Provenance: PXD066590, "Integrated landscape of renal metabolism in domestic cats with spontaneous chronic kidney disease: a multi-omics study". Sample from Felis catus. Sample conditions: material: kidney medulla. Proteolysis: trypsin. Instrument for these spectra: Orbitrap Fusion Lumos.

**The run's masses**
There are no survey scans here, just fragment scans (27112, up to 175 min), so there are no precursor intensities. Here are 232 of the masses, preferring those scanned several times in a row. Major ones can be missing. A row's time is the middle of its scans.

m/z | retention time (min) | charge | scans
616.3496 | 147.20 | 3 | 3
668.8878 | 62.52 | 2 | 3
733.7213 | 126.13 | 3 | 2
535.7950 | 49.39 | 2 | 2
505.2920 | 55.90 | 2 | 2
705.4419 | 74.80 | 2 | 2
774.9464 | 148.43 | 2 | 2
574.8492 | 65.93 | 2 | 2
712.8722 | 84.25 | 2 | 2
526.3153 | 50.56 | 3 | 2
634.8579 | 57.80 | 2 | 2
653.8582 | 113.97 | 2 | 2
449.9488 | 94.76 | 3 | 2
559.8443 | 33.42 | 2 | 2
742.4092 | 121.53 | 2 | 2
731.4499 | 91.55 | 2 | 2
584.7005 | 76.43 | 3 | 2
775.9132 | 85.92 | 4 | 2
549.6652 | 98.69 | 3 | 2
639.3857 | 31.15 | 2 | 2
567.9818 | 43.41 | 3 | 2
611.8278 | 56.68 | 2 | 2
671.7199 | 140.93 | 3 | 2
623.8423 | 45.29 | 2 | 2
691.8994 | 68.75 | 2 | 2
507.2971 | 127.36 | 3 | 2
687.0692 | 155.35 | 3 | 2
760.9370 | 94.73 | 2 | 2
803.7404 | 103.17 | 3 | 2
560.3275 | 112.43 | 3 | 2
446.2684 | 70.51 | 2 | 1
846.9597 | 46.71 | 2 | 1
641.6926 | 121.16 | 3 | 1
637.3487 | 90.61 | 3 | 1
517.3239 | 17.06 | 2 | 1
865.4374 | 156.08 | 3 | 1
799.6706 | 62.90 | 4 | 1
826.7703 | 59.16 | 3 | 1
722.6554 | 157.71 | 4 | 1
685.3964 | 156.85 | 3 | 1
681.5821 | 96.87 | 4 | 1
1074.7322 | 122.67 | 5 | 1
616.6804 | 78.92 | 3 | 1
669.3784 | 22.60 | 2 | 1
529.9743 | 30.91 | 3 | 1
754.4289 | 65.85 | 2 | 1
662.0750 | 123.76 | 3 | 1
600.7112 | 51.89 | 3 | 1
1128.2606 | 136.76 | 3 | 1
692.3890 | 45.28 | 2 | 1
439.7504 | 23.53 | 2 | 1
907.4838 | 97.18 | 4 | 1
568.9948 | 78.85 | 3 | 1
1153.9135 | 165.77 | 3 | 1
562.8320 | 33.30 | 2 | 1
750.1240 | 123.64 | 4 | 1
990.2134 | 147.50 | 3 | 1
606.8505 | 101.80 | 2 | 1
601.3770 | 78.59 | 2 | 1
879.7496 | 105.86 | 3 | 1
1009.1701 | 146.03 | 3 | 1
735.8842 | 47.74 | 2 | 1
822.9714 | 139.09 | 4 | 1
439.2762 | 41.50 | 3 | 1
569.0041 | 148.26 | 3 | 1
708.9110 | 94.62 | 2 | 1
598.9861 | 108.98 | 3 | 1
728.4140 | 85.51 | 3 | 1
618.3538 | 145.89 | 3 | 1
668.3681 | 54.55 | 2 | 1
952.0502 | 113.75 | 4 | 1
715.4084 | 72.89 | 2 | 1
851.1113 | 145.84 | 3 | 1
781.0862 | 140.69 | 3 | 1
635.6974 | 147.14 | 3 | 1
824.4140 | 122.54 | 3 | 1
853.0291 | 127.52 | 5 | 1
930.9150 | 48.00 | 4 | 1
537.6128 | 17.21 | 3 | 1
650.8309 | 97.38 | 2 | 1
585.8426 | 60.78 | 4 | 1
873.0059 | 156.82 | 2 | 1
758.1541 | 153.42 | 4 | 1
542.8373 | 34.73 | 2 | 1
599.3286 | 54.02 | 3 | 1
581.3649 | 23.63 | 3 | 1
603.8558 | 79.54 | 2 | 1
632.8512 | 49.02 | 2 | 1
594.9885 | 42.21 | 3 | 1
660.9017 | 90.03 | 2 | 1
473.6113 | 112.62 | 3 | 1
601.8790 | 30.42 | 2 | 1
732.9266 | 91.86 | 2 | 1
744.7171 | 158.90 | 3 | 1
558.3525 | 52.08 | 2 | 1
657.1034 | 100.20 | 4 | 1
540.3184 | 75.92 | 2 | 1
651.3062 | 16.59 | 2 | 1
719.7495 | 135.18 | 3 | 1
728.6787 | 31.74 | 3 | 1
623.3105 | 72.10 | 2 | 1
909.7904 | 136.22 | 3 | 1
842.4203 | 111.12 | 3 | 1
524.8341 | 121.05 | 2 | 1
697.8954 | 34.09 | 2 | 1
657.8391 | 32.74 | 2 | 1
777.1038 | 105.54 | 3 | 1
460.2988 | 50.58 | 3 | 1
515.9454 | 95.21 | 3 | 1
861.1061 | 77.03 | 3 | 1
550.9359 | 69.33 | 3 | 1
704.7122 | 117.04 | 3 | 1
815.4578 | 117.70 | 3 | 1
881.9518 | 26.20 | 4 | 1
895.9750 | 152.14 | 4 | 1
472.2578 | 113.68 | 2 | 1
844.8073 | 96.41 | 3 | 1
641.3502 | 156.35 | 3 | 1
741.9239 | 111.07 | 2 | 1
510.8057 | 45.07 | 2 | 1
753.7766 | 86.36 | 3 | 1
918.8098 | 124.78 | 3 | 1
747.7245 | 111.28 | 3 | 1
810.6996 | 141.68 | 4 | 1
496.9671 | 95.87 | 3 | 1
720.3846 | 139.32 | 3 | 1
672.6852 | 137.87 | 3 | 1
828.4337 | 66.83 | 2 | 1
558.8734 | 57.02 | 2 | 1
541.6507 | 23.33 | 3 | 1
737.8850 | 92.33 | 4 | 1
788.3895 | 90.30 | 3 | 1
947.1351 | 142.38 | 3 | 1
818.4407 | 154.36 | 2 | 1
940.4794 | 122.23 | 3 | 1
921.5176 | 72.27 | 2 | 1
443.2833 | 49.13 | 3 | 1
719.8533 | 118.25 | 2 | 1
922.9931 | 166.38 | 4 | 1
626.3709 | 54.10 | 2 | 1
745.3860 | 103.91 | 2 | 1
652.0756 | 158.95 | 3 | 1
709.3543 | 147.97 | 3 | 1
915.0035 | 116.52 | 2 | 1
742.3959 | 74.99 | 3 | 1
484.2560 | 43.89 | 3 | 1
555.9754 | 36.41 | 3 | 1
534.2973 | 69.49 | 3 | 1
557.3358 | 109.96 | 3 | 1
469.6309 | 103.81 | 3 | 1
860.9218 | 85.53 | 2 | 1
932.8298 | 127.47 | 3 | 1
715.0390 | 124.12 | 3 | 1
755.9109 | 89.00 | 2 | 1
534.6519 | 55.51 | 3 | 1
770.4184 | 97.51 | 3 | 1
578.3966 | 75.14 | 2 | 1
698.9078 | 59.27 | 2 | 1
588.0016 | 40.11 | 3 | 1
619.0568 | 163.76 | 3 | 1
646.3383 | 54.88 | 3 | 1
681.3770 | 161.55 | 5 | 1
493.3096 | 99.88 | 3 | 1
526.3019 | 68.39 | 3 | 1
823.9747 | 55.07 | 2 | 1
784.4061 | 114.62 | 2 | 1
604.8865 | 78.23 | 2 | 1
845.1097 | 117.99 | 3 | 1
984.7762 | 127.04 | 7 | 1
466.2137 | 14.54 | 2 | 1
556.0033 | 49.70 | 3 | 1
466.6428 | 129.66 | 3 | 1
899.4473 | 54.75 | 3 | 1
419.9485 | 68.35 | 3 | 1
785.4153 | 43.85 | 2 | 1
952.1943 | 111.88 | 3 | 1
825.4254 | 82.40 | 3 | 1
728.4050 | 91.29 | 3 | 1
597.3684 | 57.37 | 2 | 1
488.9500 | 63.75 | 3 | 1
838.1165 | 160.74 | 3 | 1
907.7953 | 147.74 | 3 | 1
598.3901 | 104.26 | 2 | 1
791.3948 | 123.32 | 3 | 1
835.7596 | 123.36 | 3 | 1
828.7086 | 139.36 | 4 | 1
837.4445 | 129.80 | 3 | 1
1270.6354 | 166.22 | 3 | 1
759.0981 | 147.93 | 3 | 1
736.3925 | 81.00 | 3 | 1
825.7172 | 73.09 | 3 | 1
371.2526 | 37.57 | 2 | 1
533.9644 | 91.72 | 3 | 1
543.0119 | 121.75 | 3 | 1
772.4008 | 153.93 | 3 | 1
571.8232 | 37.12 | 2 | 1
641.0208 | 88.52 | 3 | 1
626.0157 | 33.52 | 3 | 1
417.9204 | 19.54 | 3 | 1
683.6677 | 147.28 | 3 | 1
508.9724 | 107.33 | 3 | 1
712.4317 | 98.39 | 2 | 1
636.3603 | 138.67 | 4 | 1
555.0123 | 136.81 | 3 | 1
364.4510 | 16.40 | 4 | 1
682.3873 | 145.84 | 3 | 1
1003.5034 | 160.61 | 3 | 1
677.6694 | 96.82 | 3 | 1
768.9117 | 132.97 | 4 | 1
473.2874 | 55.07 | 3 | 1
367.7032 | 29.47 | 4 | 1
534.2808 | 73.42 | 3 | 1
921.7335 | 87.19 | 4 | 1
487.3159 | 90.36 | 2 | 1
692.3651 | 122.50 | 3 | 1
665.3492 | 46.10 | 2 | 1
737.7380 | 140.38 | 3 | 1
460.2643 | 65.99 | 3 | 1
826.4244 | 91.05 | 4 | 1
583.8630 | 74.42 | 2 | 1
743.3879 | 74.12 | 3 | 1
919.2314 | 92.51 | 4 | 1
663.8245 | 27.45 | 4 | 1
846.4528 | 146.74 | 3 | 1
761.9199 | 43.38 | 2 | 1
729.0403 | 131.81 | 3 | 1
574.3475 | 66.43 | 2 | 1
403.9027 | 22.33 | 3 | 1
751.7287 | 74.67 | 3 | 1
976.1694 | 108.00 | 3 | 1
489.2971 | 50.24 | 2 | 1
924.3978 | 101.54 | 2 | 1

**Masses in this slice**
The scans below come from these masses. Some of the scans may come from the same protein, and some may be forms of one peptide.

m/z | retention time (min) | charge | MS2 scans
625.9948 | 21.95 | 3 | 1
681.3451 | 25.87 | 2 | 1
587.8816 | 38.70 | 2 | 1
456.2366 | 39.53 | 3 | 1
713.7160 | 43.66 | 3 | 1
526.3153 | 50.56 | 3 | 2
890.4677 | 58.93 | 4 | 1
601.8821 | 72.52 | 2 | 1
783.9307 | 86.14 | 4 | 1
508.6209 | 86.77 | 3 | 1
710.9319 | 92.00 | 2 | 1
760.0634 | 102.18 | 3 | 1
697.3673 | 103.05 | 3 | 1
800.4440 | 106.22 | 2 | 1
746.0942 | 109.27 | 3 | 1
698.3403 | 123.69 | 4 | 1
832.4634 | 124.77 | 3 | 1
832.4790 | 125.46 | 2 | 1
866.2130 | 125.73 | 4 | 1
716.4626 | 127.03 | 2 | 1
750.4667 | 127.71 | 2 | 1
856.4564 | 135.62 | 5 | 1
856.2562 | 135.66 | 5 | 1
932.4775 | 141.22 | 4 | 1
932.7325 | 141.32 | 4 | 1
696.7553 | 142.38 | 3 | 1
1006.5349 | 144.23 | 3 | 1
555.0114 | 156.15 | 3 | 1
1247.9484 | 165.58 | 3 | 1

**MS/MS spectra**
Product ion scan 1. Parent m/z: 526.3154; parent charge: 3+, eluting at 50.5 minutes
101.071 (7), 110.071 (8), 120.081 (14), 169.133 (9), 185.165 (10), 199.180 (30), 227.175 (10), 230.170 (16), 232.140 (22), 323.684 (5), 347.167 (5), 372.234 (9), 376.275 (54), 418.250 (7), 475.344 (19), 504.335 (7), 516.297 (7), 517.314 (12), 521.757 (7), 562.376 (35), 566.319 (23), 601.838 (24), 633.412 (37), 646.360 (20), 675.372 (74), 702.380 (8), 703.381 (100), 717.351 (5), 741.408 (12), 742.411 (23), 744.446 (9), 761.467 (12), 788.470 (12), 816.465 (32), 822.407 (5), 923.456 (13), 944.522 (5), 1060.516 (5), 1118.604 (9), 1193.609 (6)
Labelled peaks:
tag ion: 230.17
y4-17^2+: 372.23
y1: 376.28
y2: 475.34
b3: 517.31
b5: 703.38
a6: 788.47
b6: 816.47
Suggested sequence: [TMT6plex]-SLSGELREVK[TMT6plex] isolated at M+1
ID confidence: 90%
From: SAP domain-containing protein (CCAR1, A0ABI7XTY3)

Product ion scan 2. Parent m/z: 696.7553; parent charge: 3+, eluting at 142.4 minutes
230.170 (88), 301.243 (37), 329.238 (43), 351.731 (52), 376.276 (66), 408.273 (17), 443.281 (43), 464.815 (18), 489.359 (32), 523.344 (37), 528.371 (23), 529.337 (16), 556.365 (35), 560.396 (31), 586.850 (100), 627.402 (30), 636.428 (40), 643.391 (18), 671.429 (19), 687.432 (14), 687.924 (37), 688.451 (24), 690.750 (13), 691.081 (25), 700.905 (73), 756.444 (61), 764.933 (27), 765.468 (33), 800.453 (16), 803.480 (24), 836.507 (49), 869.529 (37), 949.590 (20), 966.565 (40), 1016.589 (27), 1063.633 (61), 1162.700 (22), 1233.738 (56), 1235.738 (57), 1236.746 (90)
Labelled peaks:
tag ion: 230.17
b2^2+: 351.73
y1: 376.28
b3^2+: 408.27
b4^2+: 464.82
y2: 489.36
b5^2+: 529.34
y3: 560.40
b6^2+: 586.85
b7^2+: 643.39
y4-17: 671.43
y4: 688.45
prec-18^3+: 690.75
prec-17^3+: 691.08
b8^2+: 700.91
b9^2+: 764.93
b10^2+: 800.45
y5: 803.48
Suggested sequence: [TMT6plex]-K[TMT6plex]DILEDLDQALK[TMT6plex]
ID confidence: 99%
From: Cystathionine gamma-lyase (CTH, A0ABI7Y2U1)

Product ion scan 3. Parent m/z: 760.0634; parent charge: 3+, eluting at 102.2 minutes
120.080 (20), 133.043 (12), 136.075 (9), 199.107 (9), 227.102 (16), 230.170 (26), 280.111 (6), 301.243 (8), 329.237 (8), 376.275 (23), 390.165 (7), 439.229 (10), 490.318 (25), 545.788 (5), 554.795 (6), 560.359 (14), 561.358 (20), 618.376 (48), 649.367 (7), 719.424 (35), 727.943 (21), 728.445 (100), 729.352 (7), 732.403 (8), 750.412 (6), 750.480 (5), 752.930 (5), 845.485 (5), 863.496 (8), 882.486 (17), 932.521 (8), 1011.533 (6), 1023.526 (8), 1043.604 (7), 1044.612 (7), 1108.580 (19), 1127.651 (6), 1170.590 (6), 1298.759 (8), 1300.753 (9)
Labelled peaks:
F immonium: 120.08
C(cam) immonium: 133.04
Y immonium: 136.08
internal PE-28: 199.11
internal PE: 227.10
tag ion: 230.17
y1: 376.28
internal PEY: 390.17
b4: 439.23
y2: 490.32
y8-18^2+: 545.79
y8^2+: 554.80
y3: 561.36
y4: 618.38
b6: 649.37
y5: 719.42
b7-18: 732.40
b7: 750.41
b8-18: 845.49
b8: 863.50
y6: 882.49
y7: 1011.53
b9: 1023.53
y8: 1108.58
b10: 1170.59
Suggested sequence: ITHSPLTIC[Carbamidomethyl]FPEYTGANK[TMT6plex]
ID confidence: 99%
From: Guanine nucleotide-binding protein G(i) subunit alpha-2 (GNAI2, A0ABI8ARD0)

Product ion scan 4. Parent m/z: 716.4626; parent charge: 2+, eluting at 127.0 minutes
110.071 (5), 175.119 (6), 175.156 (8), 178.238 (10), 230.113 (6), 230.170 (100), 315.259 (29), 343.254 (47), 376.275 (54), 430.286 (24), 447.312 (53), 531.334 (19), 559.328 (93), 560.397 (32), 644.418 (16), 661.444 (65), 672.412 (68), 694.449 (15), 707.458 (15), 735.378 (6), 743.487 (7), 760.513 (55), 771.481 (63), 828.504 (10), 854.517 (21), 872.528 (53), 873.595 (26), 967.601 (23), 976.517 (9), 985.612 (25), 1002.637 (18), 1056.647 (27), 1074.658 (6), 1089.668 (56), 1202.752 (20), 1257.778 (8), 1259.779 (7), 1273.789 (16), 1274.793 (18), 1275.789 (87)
Labelled peaks:
tag ion: 230.17
a1: 315.26
b1: 343.25
y1: 376.28
b2: 430.29
y2: 447.31
a3: 531.33
b3: 559.33
y3: 560.40
y4-17: 644.42
y4: 661.44
b4: 672.41
prec-18^2+: 707.46
y5-17: 743.49
y5: 760.51
b5: 771.48
b6-18: 854.52
b6: 872.53
y6: 873.60
b7-18: 967.60
b7: 985.61
y7: 1002.64
b8: 1056.65
y8: 1089.67
Suggested sequence: [TMT6plex]-LSEIVTLAK[TMT6plex]
ID confidence: 99%
From: Succinate--CoA ligase [ADP-forming] subunit beta, mitochondrial (SUCLA2, A0ABI7ZC75)

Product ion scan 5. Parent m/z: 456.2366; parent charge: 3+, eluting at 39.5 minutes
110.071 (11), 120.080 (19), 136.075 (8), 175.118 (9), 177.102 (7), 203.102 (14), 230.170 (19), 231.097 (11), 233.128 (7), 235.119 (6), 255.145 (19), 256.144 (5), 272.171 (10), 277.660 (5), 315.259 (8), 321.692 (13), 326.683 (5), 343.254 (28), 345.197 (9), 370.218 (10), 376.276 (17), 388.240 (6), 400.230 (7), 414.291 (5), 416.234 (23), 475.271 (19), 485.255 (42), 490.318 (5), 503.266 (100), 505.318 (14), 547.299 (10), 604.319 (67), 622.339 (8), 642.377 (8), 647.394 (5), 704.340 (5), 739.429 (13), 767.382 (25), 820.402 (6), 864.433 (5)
Labelled peaks:
F immonium: 120.08
Y immonium: 136.08
y1: 175.12
tag ion: 230.17
y2-17: 255.15
y2: 272.17
b1: 345.20
a2: 388.24
y3: 400.23
b2: 416.23
a3: 475.27
b3-18: 485.26
b3: 503.27
y4: 547.30
y5: 604.32
y6: 767.38
b6: 820.40
y7: 864.43
Suggested sequence: [TMT6plex]-DASPYGFQPR
ID confidence: 99%
From: Cystathionine gamma-lyase (CTH, A0ABI7Y2U1)

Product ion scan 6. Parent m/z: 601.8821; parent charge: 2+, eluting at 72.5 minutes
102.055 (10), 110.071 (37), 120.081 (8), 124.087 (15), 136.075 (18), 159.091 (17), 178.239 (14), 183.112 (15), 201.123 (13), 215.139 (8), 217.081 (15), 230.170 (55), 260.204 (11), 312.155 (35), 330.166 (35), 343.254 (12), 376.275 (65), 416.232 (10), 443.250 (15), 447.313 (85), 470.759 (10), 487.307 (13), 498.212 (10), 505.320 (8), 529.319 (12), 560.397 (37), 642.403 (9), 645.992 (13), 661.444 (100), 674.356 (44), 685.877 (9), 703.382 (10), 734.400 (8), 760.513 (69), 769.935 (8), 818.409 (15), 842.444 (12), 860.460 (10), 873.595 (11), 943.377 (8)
Relative to scan 4, this peptide measures about 229.16 Da lighter. Shared peaks include scan 4's y1, y2, y3, y4, y5 and y6. Moved by the same mass: scan 4's b2 to 201.12, b3 to 330.17, b4 to 443.25.
Labelled peaks:
E immonium: 102.06
b2-18: 183.11
b2: 201.12
internal TL: 215.14
internal SE: 217.08
tag ion: 230.17
b3-18: 312.16
b3: 330.17
y1: 376.28
b4: 443.25
y2: 447.31
y3: 560.40
y4: 661.44
y5: 760.51
y6: 873.60
Suggested sequence: LSEIVTLAK[TMT6plex]
ID confidence: 99%
From: Succinate--CoA ligase [ADP-forming] subunit beta, mitochondrial (SUCLA2, A0ABI7ZC75)

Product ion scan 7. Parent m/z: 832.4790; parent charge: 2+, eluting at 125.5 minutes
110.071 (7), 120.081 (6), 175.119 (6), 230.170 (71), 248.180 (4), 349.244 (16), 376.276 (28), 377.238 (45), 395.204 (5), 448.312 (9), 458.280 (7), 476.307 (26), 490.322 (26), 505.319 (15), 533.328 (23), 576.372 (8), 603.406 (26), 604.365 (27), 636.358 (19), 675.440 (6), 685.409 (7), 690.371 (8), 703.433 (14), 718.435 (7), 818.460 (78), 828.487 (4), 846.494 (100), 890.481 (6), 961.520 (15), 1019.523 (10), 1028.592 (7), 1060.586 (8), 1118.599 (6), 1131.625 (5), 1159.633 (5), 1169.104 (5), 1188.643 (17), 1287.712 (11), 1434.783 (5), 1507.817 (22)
Labelled peaks:
F immonium: 120.08
tag ion: 230.17
a1: 349.24
y1: 376.28
b1: 377.24
a2: 448.31
b2: 476.31
y2: 505.32
b3: 533.33
a4: 576.37
b4: 604.37
y3: 636.36
a5: 675.44
b5: 703.43
b6: 818.46
y5-18: 828.49
y5: 846.49
y6: 961.52
b8: 1028.59
y7: 1060.59
y8: 1131.63
b9: 1159.63
y9: 1188.64
y10: 1287.71
Suggested sequence: [TMT6plex]-FVGAVDPIMEK[TMT6plex]
ID confidence: 99%
From: Argininosuccinate lyase (ASL, A0ABI7XTX6)

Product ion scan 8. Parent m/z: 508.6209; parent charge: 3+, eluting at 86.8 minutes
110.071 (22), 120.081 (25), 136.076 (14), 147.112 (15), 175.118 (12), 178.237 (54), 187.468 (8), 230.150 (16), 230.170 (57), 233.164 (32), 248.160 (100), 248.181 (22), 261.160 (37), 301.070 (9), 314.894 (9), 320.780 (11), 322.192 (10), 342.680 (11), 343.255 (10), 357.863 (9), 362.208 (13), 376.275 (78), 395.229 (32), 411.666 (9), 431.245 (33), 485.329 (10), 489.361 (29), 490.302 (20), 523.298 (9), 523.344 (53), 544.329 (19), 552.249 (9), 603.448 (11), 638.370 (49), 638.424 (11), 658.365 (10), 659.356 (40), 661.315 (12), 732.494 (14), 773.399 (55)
Labelled peaks:
F immonium: 120.08
tag ion: 230.17
y1: 376.28
b2: 431.25
y2: 523.34
b3: 544.33
y3: 638.37
b4: 659.36
b5: 773.40
Suggested sequence: [TMT6plex]-SNLDNIDFK[TMT6plex]
ID confidence: 99%
From: Adenylosuccinate lyase (ADSL, A0ABI8ADP7)

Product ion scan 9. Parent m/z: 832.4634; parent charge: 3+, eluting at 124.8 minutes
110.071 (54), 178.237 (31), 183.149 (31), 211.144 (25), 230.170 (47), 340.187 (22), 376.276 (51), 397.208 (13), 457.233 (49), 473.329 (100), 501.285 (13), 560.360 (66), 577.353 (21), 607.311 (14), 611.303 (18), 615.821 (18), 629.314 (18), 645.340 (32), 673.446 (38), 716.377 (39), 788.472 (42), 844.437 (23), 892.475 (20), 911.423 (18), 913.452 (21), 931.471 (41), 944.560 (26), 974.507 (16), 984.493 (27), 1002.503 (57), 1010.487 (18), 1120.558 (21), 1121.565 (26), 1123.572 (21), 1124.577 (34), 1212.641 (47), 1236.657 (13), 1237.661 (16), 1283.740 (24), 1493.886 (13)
Labelled peaks:
internal PL-28: 183.15
internal PL: 211.14
tag ion: 230.17
internal PLE: 340.19
y1: 376.28
internal PLEG: 397.21
y2: 473.33
b3: 501.29
y3: 560.36
internal PLEGVD: 611.30
b5: 645.34
y4: 673.45
b6: 716.38
y5: 788.47
b7: 844.44
b8-18: 913.45
b8: 931.47
y7: 944.56
a9: 974.51
b9-18: 984.49
b9: 1002.50
b11: 1212.64
y10: 1283.74
y12: 1493.89
Suggested sequence: [TMT6plex]-AAESGAQSAPLPLEGVDISPK[TMT6plex]
ID confidence: 99%
From: peptidylprolyl isomerase (FKBP4, A0ABI7Z705)
Probable co-eluting peptide: [TMT6plex]-SLFWENNHLLVTSYAENAR/3 at m/z 831.76, with b3 577.35, b5 892.48, y8 911.42, y9 1010.49, b7 1120.56, y10 1123.57, y11 1236.66

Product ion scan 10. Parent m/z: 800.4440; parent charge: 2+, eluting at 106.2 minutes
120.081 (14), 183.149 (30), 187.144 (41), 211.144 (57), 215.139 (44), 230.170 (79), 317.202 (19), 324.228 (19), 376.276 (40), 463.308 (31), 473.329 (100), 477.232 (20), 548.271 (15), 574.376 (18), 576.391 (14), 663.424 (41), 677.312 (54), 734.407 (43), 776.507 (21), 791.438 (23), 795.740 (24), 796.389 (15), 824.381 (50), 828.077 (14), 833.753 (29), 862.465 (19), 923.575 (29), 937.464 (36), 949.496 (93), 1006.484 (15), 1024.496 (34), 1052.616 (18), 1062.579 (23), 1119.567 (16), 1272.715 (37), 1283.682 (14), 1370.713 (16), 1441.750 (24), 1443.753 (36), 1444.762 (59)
Labelled peaks:
F immonium: 120.08
tag ion: 230.17
b1: 317.20
y1: 376.28
y2: 463.31
b2: 477.23
b3: 548.27
y3: 576.39
y4: 663.42
b4: 677.31
y5: 776.51
prec-18^2+: 791.44
a5: 796.39
b5: 824.38
y6: 923.58
b6: 937.46
b7-18: 1006.48
b7: 1024.50
y7: 1052.62
b8-18: 1119.57
y9: 1283.68
Suggested sequence: [TMT6plex]-SC[Carbamidomethyl]AEFLSLSK[TMT6plex]
ID confidence: 99%
From: ATP synthase peripheral stalk subunit d, mitochondrial (ATP5PD, A0ABI8AL43)

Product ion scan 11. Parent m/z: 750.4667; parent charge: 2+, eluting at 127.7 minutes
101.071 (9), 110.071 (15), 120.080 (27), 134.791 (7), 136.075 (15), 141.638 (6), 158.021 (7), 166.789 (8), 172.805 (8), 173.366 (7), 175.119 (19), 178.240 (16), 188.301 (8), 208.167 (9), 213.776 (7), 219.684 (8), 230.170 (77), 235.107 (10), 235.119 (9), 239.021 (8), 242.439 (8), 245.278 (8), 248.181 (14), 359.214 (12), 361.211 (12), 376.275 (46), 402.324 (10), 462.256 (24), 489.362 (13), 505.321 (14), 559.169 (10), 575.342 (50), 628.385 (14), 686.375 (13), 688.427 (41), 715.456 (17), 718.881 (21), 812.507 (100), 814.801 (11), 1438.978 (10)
Labelled peaks:
tag ion: 230.17
b1: 361.21
y1: 376.28
b2: 462.26
y2: 505.32
b3: 575.34
b4: 688.43
y4: 715.46
y5: 812.51
Suggested sequence: [TMT6plex]-MTILPPLEK[TMT6plex]
ID confidence: 99%
From: alanine transaminase (GPT, A0ABI7VSH9)

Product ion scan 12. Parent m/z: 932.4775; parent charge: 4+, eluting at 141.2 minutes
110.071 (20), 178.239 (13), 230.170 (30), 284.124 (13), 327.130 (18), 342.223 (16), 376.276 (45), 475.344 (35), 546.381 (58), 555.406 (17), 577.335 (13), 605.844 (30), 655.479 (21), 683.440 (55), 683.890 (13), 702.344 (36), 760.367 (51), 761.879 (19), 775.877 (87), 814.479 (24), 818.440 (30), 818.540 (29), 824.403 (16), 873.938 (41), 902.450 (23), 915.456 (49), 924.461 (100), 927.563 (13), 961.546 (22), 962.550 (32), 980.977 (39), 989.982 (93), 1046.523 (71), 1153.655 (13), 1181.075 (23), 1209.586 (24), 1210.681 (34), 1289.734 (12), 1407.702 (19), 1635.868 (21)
Labelled peaks:
H immonium: 110.07
tag ion: 230.17
internal GPE: 284.12
internal PGDG: 327.13
y4^2+: 342.22
y1: 376.28
y2: 475.34
y3: 546.38
y8^2+: 577.34
y9^2+: 605.84
y4: 683.44
y11^2+: 683.89
b11^2+: 702.34
b5: 760.37
b12^2+: 775.88
y5: 814.48
y14^2+: 818.44
b13^2+: 824.40
b14^2+: 873.94
b15-18^2+: 915.46
b15^2+: 924.46
y6: 927.56
b16-18^2+: 980.98
b16^2+: 989.98
b17^2+: 1046.52
y8: 1153.66
b20^2+: 1181.08
b21^2+: 1209.59
y9: 1210.68
y14: 1635.87
Suggested sequence: [TMT6plex]-SQAEDMRVEGAFPVTMLPGDGVGPELMHAVK[TMT6plex]
ID confidence: 99%
From: Isocitrate dehydrogenase [NAD] subunit, mitochondrial (IDH3B, A0ABI7Z059)

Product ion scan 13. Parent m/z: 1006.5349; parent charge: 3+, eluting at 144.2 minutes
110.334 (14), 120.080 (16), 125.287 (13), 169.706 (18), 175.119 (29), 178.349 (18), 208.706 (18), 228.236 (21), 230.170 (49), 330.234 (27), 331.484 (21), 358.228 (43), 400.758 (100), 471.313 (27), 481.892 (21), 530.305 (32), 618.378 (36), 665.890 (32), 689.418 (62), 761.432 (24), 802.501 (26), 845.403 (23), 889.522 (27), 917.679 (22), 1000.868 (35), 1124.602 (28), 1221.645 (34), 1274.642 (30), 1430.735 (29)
Labelled peaks:
F immonium: 120.08
y1: 175.12
tag ion: 230.17
a1: 330.23
b1: 358.23
y7^2+: 400.76
b2: 471.31
b3: 618.38
b4: 689.42
b5: 802.50
prec-17^3+: 1000.87
y10-17: 1124.60
b9: 1221.65
Suggested sequence: [TMT6plex]-QLFALSC[Carbamidomethyl]TAEEQGVLPEDLSGVIRR
ID confidence: 90%
From: Guanine nucleotide-binding protein G(i) subunit alpha-2 (GNAI2, A0ABI8ARD0)

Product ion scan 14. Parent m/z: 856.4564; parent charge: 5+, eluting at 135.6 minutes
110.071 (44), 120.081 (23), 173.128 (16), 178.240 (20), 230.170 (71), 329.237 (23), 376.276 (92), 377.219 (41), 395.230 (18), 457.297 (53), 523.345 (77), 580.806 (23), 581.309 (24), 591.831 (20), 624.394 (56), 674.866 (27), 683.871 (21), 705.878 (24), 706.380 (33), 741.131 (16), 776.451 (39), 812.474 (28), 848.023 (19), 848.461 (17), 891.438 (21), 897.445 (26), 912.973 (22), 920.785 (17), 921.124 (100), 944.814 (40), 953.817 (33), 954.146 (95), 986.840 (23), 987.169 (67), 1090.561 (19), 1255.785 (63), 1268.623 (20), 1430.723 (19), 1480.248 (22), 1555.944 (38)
Labelled peaks:
H immonium: 110.07
F immonium: 120.08
tag ion: 230.17
y1: 376.28
internal PPIS: 395.23
y2: 523.35
b8^2+: 581.31
y3: 624.39
b10^2+: 706.38
y5: 812.47
b13^2+: 848.46
b21^3+: 897.45
b14^2+: 912.97
b22^3+: 921.12
b23^3+: 954.15
b24^3+: 987.17
b7: 1090.56
b20-17^2+: 1268.62
b23^2+: 1430.72
b24^2+: 1480.25
Suggested sequence: [TMT6plex]-FQHFATQ[Deamidated]AIHVGQEPEQWTSHAVVPPISLSTTFK[TMT6plex]
ID confidence: 40%
Other contenders: [TMT6plex]-FQ[Deamidated]HFATQAIHVGQEPEQWTSHAVVPPISLSTTFK[TMT6plex] 40%
From: Cystathionine gamma-lyase (CTH, A0ABI7Y2U1), if the peptide is right

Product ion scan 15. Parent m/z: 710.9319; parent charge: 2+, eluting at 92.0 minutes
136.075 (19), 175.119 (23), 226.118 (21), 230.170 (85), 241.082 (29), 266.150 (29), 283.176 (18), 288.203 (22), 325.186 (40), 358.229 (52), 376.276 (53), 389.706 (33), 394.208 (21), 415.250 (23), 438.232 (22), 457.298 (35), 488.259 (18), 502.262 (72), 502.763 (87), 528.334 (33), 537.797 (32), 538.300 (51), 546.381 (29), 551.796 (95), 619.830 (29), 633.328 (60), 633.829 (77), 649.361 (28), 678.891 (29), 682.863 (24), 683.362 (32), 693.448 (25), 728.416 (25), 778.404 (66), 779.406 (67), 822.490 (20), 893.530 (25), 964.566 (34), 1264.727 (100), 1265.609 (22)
Labelled peaks:
tag ion: 230.17
b1: 358.23
y1: 376.28
b2: 457.30
b3: 528.33
y3: 546.38
y4: 693.45
b5: 728.42
y5: 822.49
y6: 893.53
y7: 964.57
Suggested sequence: [TMT6plex]-QVAAEFGLK[TMT6plex]
ID confidence: 99%
From: Cystathionine gamma-lyase (CTH, A0ABI7Y2U1)

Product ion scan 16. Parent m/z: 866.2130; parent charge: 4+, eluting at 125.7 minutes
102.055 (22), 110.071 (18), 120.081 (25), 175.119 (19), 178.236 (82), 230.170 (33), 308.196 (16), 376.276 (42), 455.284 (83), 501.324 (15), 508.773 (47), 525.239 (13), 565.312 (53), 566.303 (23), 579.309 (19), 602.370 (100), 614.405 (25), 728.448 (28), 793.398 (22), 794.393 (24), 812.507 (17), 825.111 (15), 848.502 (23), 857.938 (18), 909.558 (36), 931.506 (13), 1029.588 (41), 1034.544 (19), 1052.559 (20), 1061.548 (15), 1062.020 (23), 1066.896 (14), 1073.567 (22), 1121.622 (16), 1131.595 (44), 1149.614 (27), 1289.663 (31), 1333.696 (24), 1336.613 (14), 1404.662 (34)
Labelled peaks:
E immonium: 102.06
F immonium: 120.08
tag ion: 230.17
internal PPL: 308.20
y1: 376.28
y6^2+: 455.28
b3: 501.32
y3: 602.37
b4: 614.41
b5: 728.45
y5: 812.51
y6: 909.56
internal PPTYK[TMT6plex]D: 931.51
y14^2+: 1029.59
b8: 1073.57
y16-18^2+: 1121.62
b11: 1404.66
Suggested sequence: [TMT6plex]-VATLNSEEESDPPTYK[TMT6plex]DAFPPLPEK[TMT6plex]
ID confidence: 90%
From: Vigilin (HDLBP, A0ABI7XHM9)

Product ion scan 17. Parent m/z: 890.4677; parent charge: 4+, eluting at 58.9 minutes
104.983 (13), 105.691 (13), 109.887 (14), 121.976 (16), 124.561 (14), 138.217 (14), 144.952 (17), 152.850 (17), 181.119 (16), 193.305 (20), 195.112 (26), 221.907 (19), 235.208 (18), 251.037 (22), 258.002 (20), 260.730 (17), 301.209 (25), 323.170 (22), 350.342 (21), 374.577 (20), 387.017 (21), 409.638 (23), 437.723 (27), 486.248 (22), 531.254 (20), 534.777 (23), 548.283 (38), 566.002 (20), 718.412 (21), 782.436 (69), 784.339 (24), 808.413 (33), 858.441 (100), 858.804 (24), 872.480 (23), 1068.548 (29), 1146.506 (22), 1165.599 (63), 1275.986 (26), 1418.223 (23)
Labelled peaks: no ion series assigned
Suggested sequence: no reliable match

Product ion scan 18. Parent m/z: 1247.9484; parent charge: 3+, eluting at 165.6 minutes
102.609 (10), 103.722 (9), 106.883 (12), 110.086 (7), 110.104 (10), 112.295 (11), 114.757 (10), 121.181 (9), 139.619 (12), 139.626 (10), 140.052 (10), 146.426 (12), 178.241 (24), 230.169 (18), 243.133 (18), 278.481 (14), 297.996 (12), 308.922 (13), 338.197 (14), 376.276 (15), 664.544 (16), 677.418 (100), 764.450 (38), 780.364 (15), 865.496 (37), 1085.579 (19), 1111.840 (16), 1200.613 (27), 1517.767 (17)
Labelled peaks: no ion series assigned
Suggested sequence: not identified

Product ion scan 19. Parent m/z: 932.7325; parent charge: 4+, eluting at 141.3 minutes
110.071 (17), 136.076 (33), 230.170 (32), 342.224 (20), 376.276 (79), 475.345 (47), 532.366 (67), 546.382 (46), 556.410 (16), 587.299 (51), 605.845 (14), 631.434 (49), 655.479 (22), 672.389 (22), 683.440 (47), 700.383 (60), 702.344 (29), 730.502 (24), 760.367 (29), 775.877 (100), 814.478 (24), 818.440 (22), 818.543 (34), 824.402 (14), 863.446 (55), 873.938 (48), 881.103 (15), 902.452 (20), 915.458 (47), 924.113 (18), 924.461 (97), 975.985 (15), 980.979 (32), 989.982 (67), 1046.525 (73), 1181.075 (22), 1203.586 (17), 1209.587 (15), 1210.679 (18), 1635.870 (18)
Labelled peaks:
H immonium: 110.07
tag ion: 230.17
y4^2+: 342.22
y1: 376.28
y2: 475.35
y3: 546.38
y9^2+: 605.85
y4: 683.44
b11^2+: 702.34
b5: 760.37
b12^2+: 775.88
y5: 814.48
y14^2+: 818.44
b13^2+: 824.40
b14^2+: 873.94
b15-18^2+: 915.46
b15^2+: 924.46
b16-18^2+: 980.98
b16^2+: 989.98
b17^2+: 1046.53
b20^2+: 1181.08
b21^2+: 1209.59
y9: 1210.68
y14: 1635.87
Suggested sequence: [TMT6plex]-SQAEDMRVEGAFPVTMLPGDGVGPELMHAVK[TMT6plex] isolated at M+1
ID confidence: 99%
From: Isocitrate dehydrogenase [NAD] subunit, mitochondrial (IDH3B, A0ABI7Z059)

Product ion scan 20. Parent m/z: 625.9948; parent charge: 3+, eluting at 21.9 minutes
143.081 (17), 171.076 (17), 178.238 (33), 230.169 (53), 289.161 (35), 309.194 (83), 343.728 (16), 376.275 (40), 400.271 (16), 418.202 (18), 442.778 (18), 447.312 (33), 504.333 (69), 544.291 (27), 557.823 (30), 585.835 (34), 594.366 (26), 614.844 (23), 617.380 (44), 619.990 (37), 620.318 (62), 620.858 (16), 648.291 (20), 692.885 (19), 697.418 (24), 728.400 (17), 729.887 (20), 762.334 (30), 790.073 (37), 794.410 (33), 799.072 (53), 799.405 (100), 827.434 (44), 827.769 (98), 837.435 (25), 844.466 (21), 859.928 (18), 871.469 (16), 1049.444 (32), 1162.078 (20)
Labelled peaks:
tag ion: 230.17
y2: 289.16
y3: 418.20
b6^2+: 442.78
b8^2+: 557.82
b9^2+: 614.84
prec-18^3+: 619.99
prec-17^3+: 620.32
y5: 648.29
b4-17: 697.42
b11^2+: 729.89
y6: 762.33
b12^2+: 794.41
y9: 1049.44
Suggested sequence: [TMT6plex]-RLQSIGTENTEENR
ID confidence: 90%
From: Fructose-bisphosphate aldolase (ALDOA, A0ABI7ZTN8)

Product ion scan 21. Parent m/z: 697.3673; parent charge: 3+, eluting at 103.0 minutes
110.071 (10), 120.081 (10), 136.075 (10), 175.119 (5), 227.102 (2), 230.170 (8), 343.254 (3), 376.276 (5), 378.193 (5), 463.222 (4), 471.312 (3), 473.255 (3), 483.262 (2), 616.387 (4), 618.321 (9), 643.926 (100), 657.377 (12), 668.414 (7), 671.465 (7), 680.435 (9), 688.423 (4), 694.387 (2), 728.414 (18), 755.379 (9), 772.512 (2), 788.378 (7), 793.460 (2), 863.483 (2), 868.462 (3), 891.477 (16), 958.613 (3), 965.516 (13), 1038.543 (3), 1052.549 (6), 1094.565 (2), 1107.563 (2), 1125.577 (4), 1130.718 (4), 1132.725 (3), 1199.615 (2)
Labelled peaks:
H immonium: 110.07
F immonium: 120.08
Y immonium: 136.08
y1: 175.12
tag ion: 230.17
b1: 343.25
y6^2+: 378.19
b2: 471.31
y8^2+: 483.26
y5: 618.32
b4: 657.38
b5: 728.41
y6: 755.38
a6: 863.48
y7: 868.46
b6: 891.48
y8: 965.52
b7: 1038.54
y9: 1052.55
b8-18: 1107.56
b8: 1125.58
y10: 1199.62
Suggested sequence: [TMT6plex]-IQADAYFSPIHSQLDR
ID confidence: 99%
From: Adenylosuccinate lyase (ADSL, A0ABI8ADP7)

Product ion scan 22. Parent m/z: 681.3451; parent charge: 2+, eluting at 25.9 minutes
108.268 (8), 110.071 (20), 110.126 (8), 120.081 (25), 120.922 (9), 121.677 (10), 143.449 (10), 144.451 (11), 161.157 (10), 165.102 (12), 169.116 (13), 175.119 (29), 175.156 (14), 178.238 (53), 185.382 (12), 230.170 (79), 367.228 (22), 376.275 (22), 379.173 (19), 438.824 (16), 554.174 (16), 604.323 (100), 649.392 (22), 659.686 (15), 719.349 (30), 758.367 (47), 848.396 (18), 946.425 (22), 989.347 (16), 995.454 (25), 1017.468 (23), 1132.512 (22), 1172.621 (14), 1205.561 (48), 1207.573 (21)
Labelled peaks:
H immonium: 110.07
F immonium: 120.08
y1: 175.12
tag ion: 230.17
b1: 367.23
y6: 604.32
y7: 719.35
b4: 758.37
y8: 848.40
b6: 946.43
y9: 995.45
b7: 1017.47
Suggested sequence: [TMT6plex]-HFEN[Deamidated]GMAVAR
ID confidence: 99%
From: Cystathionine gamma-lyase (CTH, A0ABI7Y2U1)

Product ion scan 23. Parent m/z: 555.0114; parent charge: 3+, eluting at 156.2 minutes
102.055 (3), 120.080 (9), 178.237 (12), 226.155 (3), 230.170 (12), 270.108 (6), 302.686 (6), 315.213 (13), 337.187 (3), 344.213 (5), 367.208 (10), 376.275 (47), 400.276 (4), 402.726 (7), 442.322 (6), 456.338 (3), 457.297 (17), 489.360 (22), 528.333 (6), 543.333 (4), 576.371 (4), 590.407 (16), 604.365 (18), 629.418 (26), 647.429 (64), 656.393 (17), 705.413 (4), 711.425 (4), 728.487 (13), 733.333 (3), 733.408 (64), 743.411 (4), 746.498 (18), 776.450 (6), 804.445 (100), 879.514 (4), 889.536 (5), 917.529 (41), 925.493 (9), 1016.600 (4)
Labelled peaks:
E immonium: 102.06
F immonium: 120.08
tag ion: 230.17
y4-18^2+: 315.21
b1: 344.21
y1: 376.28
b2: 457.30
y2: 489.36
a3: 576.37
y3: 590.41
b3: 604.37
y4-18: 629.42
y4: 647.43
a4: 705.41
y5-18: 728.49
b4: 733.41
y5: 746.50
a5: 776.45
b5: 804.45
a6: 889.54
b6: 917.53
b7: 1016.60
Suggested sequence: [TMT6plex]-NLFEALVGTLK[TMT6plex]
ID confidence: 99%
From: Costars family protein ABRACL (ABRACL, A0ABI7X2B7)

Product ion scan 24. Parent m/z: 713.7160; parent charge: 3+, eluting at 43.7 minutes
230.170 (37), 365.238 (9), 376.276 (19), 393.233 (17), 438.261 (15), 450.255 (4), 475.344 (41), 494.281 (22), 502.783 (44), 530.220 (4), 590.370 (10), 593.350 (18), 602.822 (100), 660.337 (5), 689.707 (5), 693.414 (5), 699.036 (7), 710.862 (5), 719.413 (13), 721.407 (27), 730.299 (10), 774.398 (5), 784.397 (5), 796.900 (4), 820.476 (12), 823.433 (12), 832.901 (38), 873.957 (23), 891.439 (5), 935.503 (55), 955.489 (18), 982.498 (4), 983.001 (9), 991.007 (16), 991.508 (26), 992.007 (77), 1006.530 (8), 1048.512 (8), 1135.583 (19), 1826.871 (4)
Labelled peaks:
tag ion: 230.17
a1: 365.24
y1: 376.28
b1: 393.23
y5^2+: 438.26
y2: 475.34
b2: 494.28
y6^2+: 502.78
internal ERED: 530.22
y3: 590.37
b3: 593.35
y8^2+: 602.82
y9^2+: 660.34
a4: 693.41
b10^2+: 710.86
y4: 719.41
b4: 721.41
b5: 820.48
y12^2+: 823.43
b12^2+: 832.90
y13^2+: 873.96
b6: 935.50
b8: 1135.58
Suggested sequence: [TMT6plex]-YTVQVDAEEREDVK[TMT6plex]
ID confidence: 99%
From: ATP synthase peripheral stalk subunit d, mitochondrial (ATP5PD, A0ABI8AL43)

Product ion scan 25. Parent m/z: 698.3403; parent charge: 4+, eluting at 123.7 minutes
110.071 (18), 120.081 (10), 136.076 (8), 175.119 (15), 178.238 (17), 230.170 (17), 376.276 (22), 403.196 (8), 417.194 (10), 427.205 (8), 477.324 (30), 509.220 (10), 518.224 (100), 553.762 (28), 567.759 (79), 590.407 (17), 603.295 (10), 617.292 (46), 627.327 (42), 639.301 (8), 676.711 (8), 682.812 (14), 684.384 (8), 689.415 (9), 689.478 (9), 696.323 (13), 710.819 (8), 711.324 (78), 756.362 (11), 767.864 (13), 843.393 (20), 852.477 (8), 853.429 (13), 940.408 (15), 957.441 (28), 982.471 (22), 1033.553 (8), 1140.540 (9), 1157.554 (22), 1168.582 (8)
Labelled peaks:
H immonium: 110.07
Y immonium: 136.08
y1: 175.12
tag ion: 230.17
b5^2+: 417.19
y3: 427.21
b7-18^2+: 509.22
b7^2+: 518.22
b8^2+: 567.76
b9^2+: 617.29
y5: 627.33
b3: 639.30
b10^2+: 682.81
b4: 696.32
b11^2+: 711.32
y6: 756.36
b12^2+: 767.86
y7: 843.39
y8-17: 940.41
y8: 957.44
y10: 1157.55
Suggested sequence: [TMT6plex]-YMN[Deamidated]GHSDVVMGLVSLNSESLHDR
ID confidence: 95%
From: Cystathionine gamma-lyase (CTH, A0ABI7Y2U1)

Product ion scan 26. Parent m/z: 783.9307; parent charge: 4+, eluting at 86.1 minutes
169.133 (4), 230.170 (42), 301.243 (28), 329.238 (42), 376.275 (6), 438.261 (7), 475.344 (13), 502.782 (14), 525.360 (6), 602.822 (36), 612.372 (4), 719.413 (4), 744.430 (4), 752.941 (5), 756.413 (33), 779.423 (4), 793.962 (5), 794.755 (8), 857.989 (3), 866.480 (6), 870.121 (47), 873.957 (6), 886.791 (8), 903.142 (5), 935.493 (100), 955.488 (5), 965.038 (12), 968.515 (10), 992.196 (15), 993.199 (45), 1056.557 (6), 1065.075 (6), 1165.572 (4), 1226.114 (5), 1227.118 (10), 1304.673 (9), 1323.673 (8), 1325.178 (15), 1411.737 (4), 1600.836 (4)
Relative to scan 24, the neutral mass is about 993.57 Da heavier. Shared peaks include scan 24's y1, y2, y4, y5^2+, y6^2+, y8^2+ and y13^2+.
Labelled peaks:
tag ion: 230.17
a1: 301.24
b1: 329.24
y1: 376.28
y5^2+: 438.26
y2: 475.34
y6^2+: 502.78
b3: 525.36
y8^2+: 602.82
b7^2+: 612.37
y4: 719.41
b9^2+: 744.43
y15^3+: 756.41
prec-18^4+: 779.42
b10^2+: 793.96
y16^3+: 794.76
b11^2+: 857.99
b6: 866.48
y18^3+: 870.12
y13^2+: 873.96
b19^3+: 886.79
y19^3+: 903.14
y20^3+: 935.49
y14^2+: 955.49
b13^2+: 965.04
b15-17^2+: 1056.56
b15^2+: 1065.08
y18^2+: 1304.67
Suggested sequence: [TMT6plex]-VPVPEDK[TMT6plex]YTVQVDAEEREDVK[TMT6plex]
ID confidence: 99%
From: ATP synthase peripheral stalk subunit d, mitochondrial (ATP5PD, A0ABI8AL43)

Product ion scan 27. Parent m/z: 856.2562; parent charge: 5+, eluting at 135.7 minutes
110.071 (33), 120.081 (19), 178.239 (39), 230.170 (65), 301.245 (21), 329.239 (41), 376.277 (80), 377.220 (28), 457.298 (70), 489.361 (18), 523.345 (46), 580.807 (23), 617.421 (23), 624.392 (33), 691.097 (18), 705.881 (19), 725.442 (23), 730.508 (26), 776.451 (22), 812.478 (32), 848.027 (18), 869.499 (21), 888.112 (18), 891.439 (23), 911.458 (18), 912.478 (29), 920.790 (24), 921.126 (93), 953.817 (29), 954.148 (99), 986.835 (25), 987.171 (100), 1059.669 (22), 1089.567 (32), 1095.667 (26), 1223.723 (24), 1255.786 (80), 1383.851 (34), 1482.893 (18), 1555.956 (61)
Labelled peaks:
H immonium: 110.07
F immonium: 120.08
tag ion: 230.17
y1: 376.28
y2: 523.35
b8^2+: 580.81
y3: 624.39
b10^2+: 705.88
y4: 725.44
y5: 812.48
b14^2+: 912.48
b22^3+: 920.79
b23^3+: 953.82
b24^3+: 986.84
b7: 1089.57
Suggested sequence: [TMT6plex]-FQHFATQAIHVGQEPEQWTSHAVVPPISLSTTFK[TMT6plex]
ID confidence: 90%
From: Cystathionine gamma-lyase (CTH, A0ABI7Y2U1)

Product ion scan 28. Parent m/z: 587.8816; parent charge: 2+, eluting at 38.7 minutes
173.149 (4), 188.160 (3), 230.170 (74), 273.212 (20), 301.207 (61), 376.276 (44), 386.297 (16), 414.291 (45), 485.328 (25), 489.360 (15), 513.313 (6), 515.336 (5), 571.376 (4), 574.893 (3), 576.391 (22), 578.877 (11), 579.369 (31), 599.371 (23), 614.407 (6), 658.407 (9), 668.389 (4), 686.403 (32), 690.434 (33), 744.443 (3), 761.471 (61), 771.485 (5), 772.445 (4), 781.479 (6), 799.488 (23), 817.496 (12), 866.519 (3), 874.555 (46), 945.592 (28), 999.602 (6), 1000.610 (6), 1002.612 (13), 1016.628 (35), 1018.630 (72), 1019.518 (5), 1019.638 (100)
Labelled peaks:
tag ion: 230.17
a1: 273.21
b1: 301.21
y1: 376.28
a2: 386.30
b2: 414.29
b3: 485.33
y2: 489.36
a4: 571.38
y3: 576.39
prec-18^2+: 578.88
prec-17^2+: 579.37
b4: 599.37
a5: 658.41
b5-18: 668.39
b5: 686.40
y4: 690.43
y5-17: 744.44
y5: 761.47
b6-18: 781.48
b6: 799.49
y6: 874.56
Suggested sequence: [TMT6plex]-AIANSLK[TMT6plex]
ID confidence: 99%
From: ATP synthase peripheral stalk subunit d, mitochondrial (ATP5PD, A0ABI8AL43)

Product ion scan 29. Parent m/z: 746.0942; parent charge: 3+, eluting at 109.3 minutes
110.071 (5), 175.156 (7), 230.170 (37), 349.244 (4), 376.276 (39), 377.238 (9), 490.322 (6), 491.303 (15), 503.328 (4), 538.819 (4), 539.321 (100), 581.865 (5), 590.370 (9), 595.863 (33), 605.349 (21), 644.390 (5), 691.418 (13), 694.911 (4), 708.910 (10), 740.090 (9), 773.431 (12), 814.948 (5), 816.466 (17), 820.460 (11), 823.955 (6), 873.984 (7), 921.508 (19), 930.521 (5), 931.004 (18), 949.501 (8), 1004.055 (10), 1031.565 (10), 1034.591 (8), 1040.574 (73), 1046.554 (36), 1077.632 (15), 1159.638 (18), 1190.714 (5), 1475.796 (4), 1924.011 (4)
Labelled peaks:
tag ion: 230.17
a1: 349.24
y1: 376.28
b1: 377.24
b2: 490.32
y2: 491.30
b5^2+: 539.32
y3: 590.37
b6^2+: 595.86
b3: 605.35
b7^2+: 644.39
y4: 691.42
b8^2+: 708.91
prec-18^3+: 740.09
b9^2+: 773.43
b10-18^2+: 814.95
y10^2+: 816.47
y5: 820.46
b10^2+: 823.96
y11^2+: 873.98
y12-18^2+: 921.51
y12^2+: 930.52
b12^2+: 931.00
y6: 949.50
y7: 1046.55
b5: 1077.63
y8: 1159.64
b6: 1190.71
Suggested sequence: [TMT6plex]-FLDK[TMT6plex]DLPEETVDK[TMT6plex]
ID confidence: 99%
From: Sulfotransferase (LOC101086557, A0ABI7X3L8)

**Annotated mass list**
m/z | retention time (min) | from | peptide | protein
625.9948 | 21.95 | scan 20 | [TMT6plex]-RLQSIGTENTEENR | ALDOA
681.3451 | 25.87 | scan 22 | [TMT6plex]-HFEN[Deamidated]GMAVAR | CTH
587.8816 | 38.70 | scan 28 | [TMT6plex]-AIANSLK[TMT6plex] | ATP5PD
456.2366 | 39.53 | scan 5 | [TMT6plex]-DASPYGFQPR | CTH
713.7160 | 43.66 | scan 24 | [TMT6plex]-YTVQVDAEEREDVK[TMT6plex] | ATP5PD
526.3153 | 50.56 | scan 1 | [TMT6plex]-SLSGELREVK[TMT6plex] isolated at M+1 | CCAR1
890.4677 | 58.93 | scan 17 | unassigned | -
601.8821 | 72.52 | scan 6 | LSEIVTLAK[TMT6plex] | SUCLA2
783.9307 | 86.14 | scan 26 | [TMT6plex]-VPVPEDK[TMT6plex]YTVQVDAEEREDVK[TMT6plex] | ATP5PD
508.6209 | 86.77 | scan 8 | [TMT6plex]-SNLDNIDFK[TMT6plex] | ADSL
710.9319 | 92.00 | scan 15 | [TMT6plex]-QVAAEFGLK[TMT6plex] | CTH
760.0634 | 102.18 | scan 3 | ITHSPLTIC[Carbamidomethyl]FPEYTGANK[TMT6plex] | GNAI2
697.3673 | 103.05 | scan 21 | [TMT6plex]-IQADAYFSPIHSQLDR | ADSL
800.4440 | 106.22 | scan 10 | [TMT6plex]-SC[Carbamidomethyl]AEFLSLSK[TMT6plex] | ATP5PD
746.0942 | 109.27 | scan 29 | [TMT6plex]-FLDK[TMT6plex]DLPEETVDK[TMT6plex] | Sulfotransferase (A0ABI7X3L8)
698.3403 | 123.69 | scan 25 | [TMT6plex]-YMN[Deamidated]GHSDVVMGLVSLNSESLHDR | CTH
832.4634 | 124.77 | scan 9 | [TMT6plex]-AAESGAQSAPLPLEGVDISPK[TMT6plex] | FKBP4
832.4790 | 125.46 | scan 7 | [TMT6plex]-FVGAVDPIMEK[TMT6plex] | ASL
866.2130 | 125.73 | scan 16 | [TMT6plex]-VATLNSEEESDPPTYK[TMT6plex]DAFPPLPEK[TMT6plex] | HDLBP
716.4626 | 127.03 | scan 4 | [TMT6plex]-LSEIVTLAK[TMT6plex] | SUCLA2
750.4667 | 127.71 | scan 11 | [TMT6plex]-MTILPPLEK[TMT6plex] | GPT
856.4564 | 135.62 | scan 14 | [TMT6plex]-FQHFATQ[Deamidated]AIHVGQEPEQWTSHAVVPPISLSTTFK[TMT6plex] (only a guess) | CTH, if the peptide is right
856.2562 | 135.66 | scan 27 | [TMT6plex]-FQHFATQAIHVGQEPEQWTSHAVVPPISLSTTFK[TMT6plex] | CTH
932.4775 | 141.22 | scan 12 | [TMT6plex]-SQAEDMRVEGAFPVTMLPGDGVGPELMHAVK[TMT6plex] | IDH3B
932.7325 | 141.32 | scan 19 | [TMT6plex]-SQAEDMRVEGAFPVTMLPGDGVGPELMHAVK[TMT6plex] isolated at M+1 | IDH3B
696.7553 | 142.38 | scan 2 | [TMT6plex]-K[TMT6plex]DILEDLDQALK[TMT6plex] | CTH
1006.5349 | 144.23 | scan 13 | [TMT6plex]-QLFALSC[Carbamidomethyl]TAEEQGVLPEDLSGVIRR | GNAI2
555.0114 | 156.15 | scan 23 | [TMT6plex]-NLFEALVGTLK[TMT6plex] | ABRACL
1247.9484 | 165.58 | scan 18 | unassigned | -

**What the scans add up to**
- Scans 2, 5, 15, 22, 25 and 27: 6 peptides of Cystathionine gamma-lyase (CTH, A0ABI7Y2U1). These scans cover residues 5-48, 123-131, 213-235, 269-278 and 384-395 of its 405 residues. Scan 14 may belong here too.
- Scans 3 and 13: 2 peptides of Guanine nucleotide-binding protein G(i) subunit alpha-2 (GNAI2, A0ABI8ARD0). These scans cover residues 187-211 and 360-377 of its 436 residues.
- Scans 8 and 21: 2 peptides of Adenylosuccinate lyase (ADSL, A0ABI8ADP7). These scans cover residues 73-81 and 433-448 of its 490 residues.
- Scans 10, 24, 26 and 28: 4 peptides of ATP synthase peripheral stalk subunit d, mitochondrial (ATP5PD, A0ABI8AL43). These scans cover residues 56-62 and 109-139 of its 191 residues.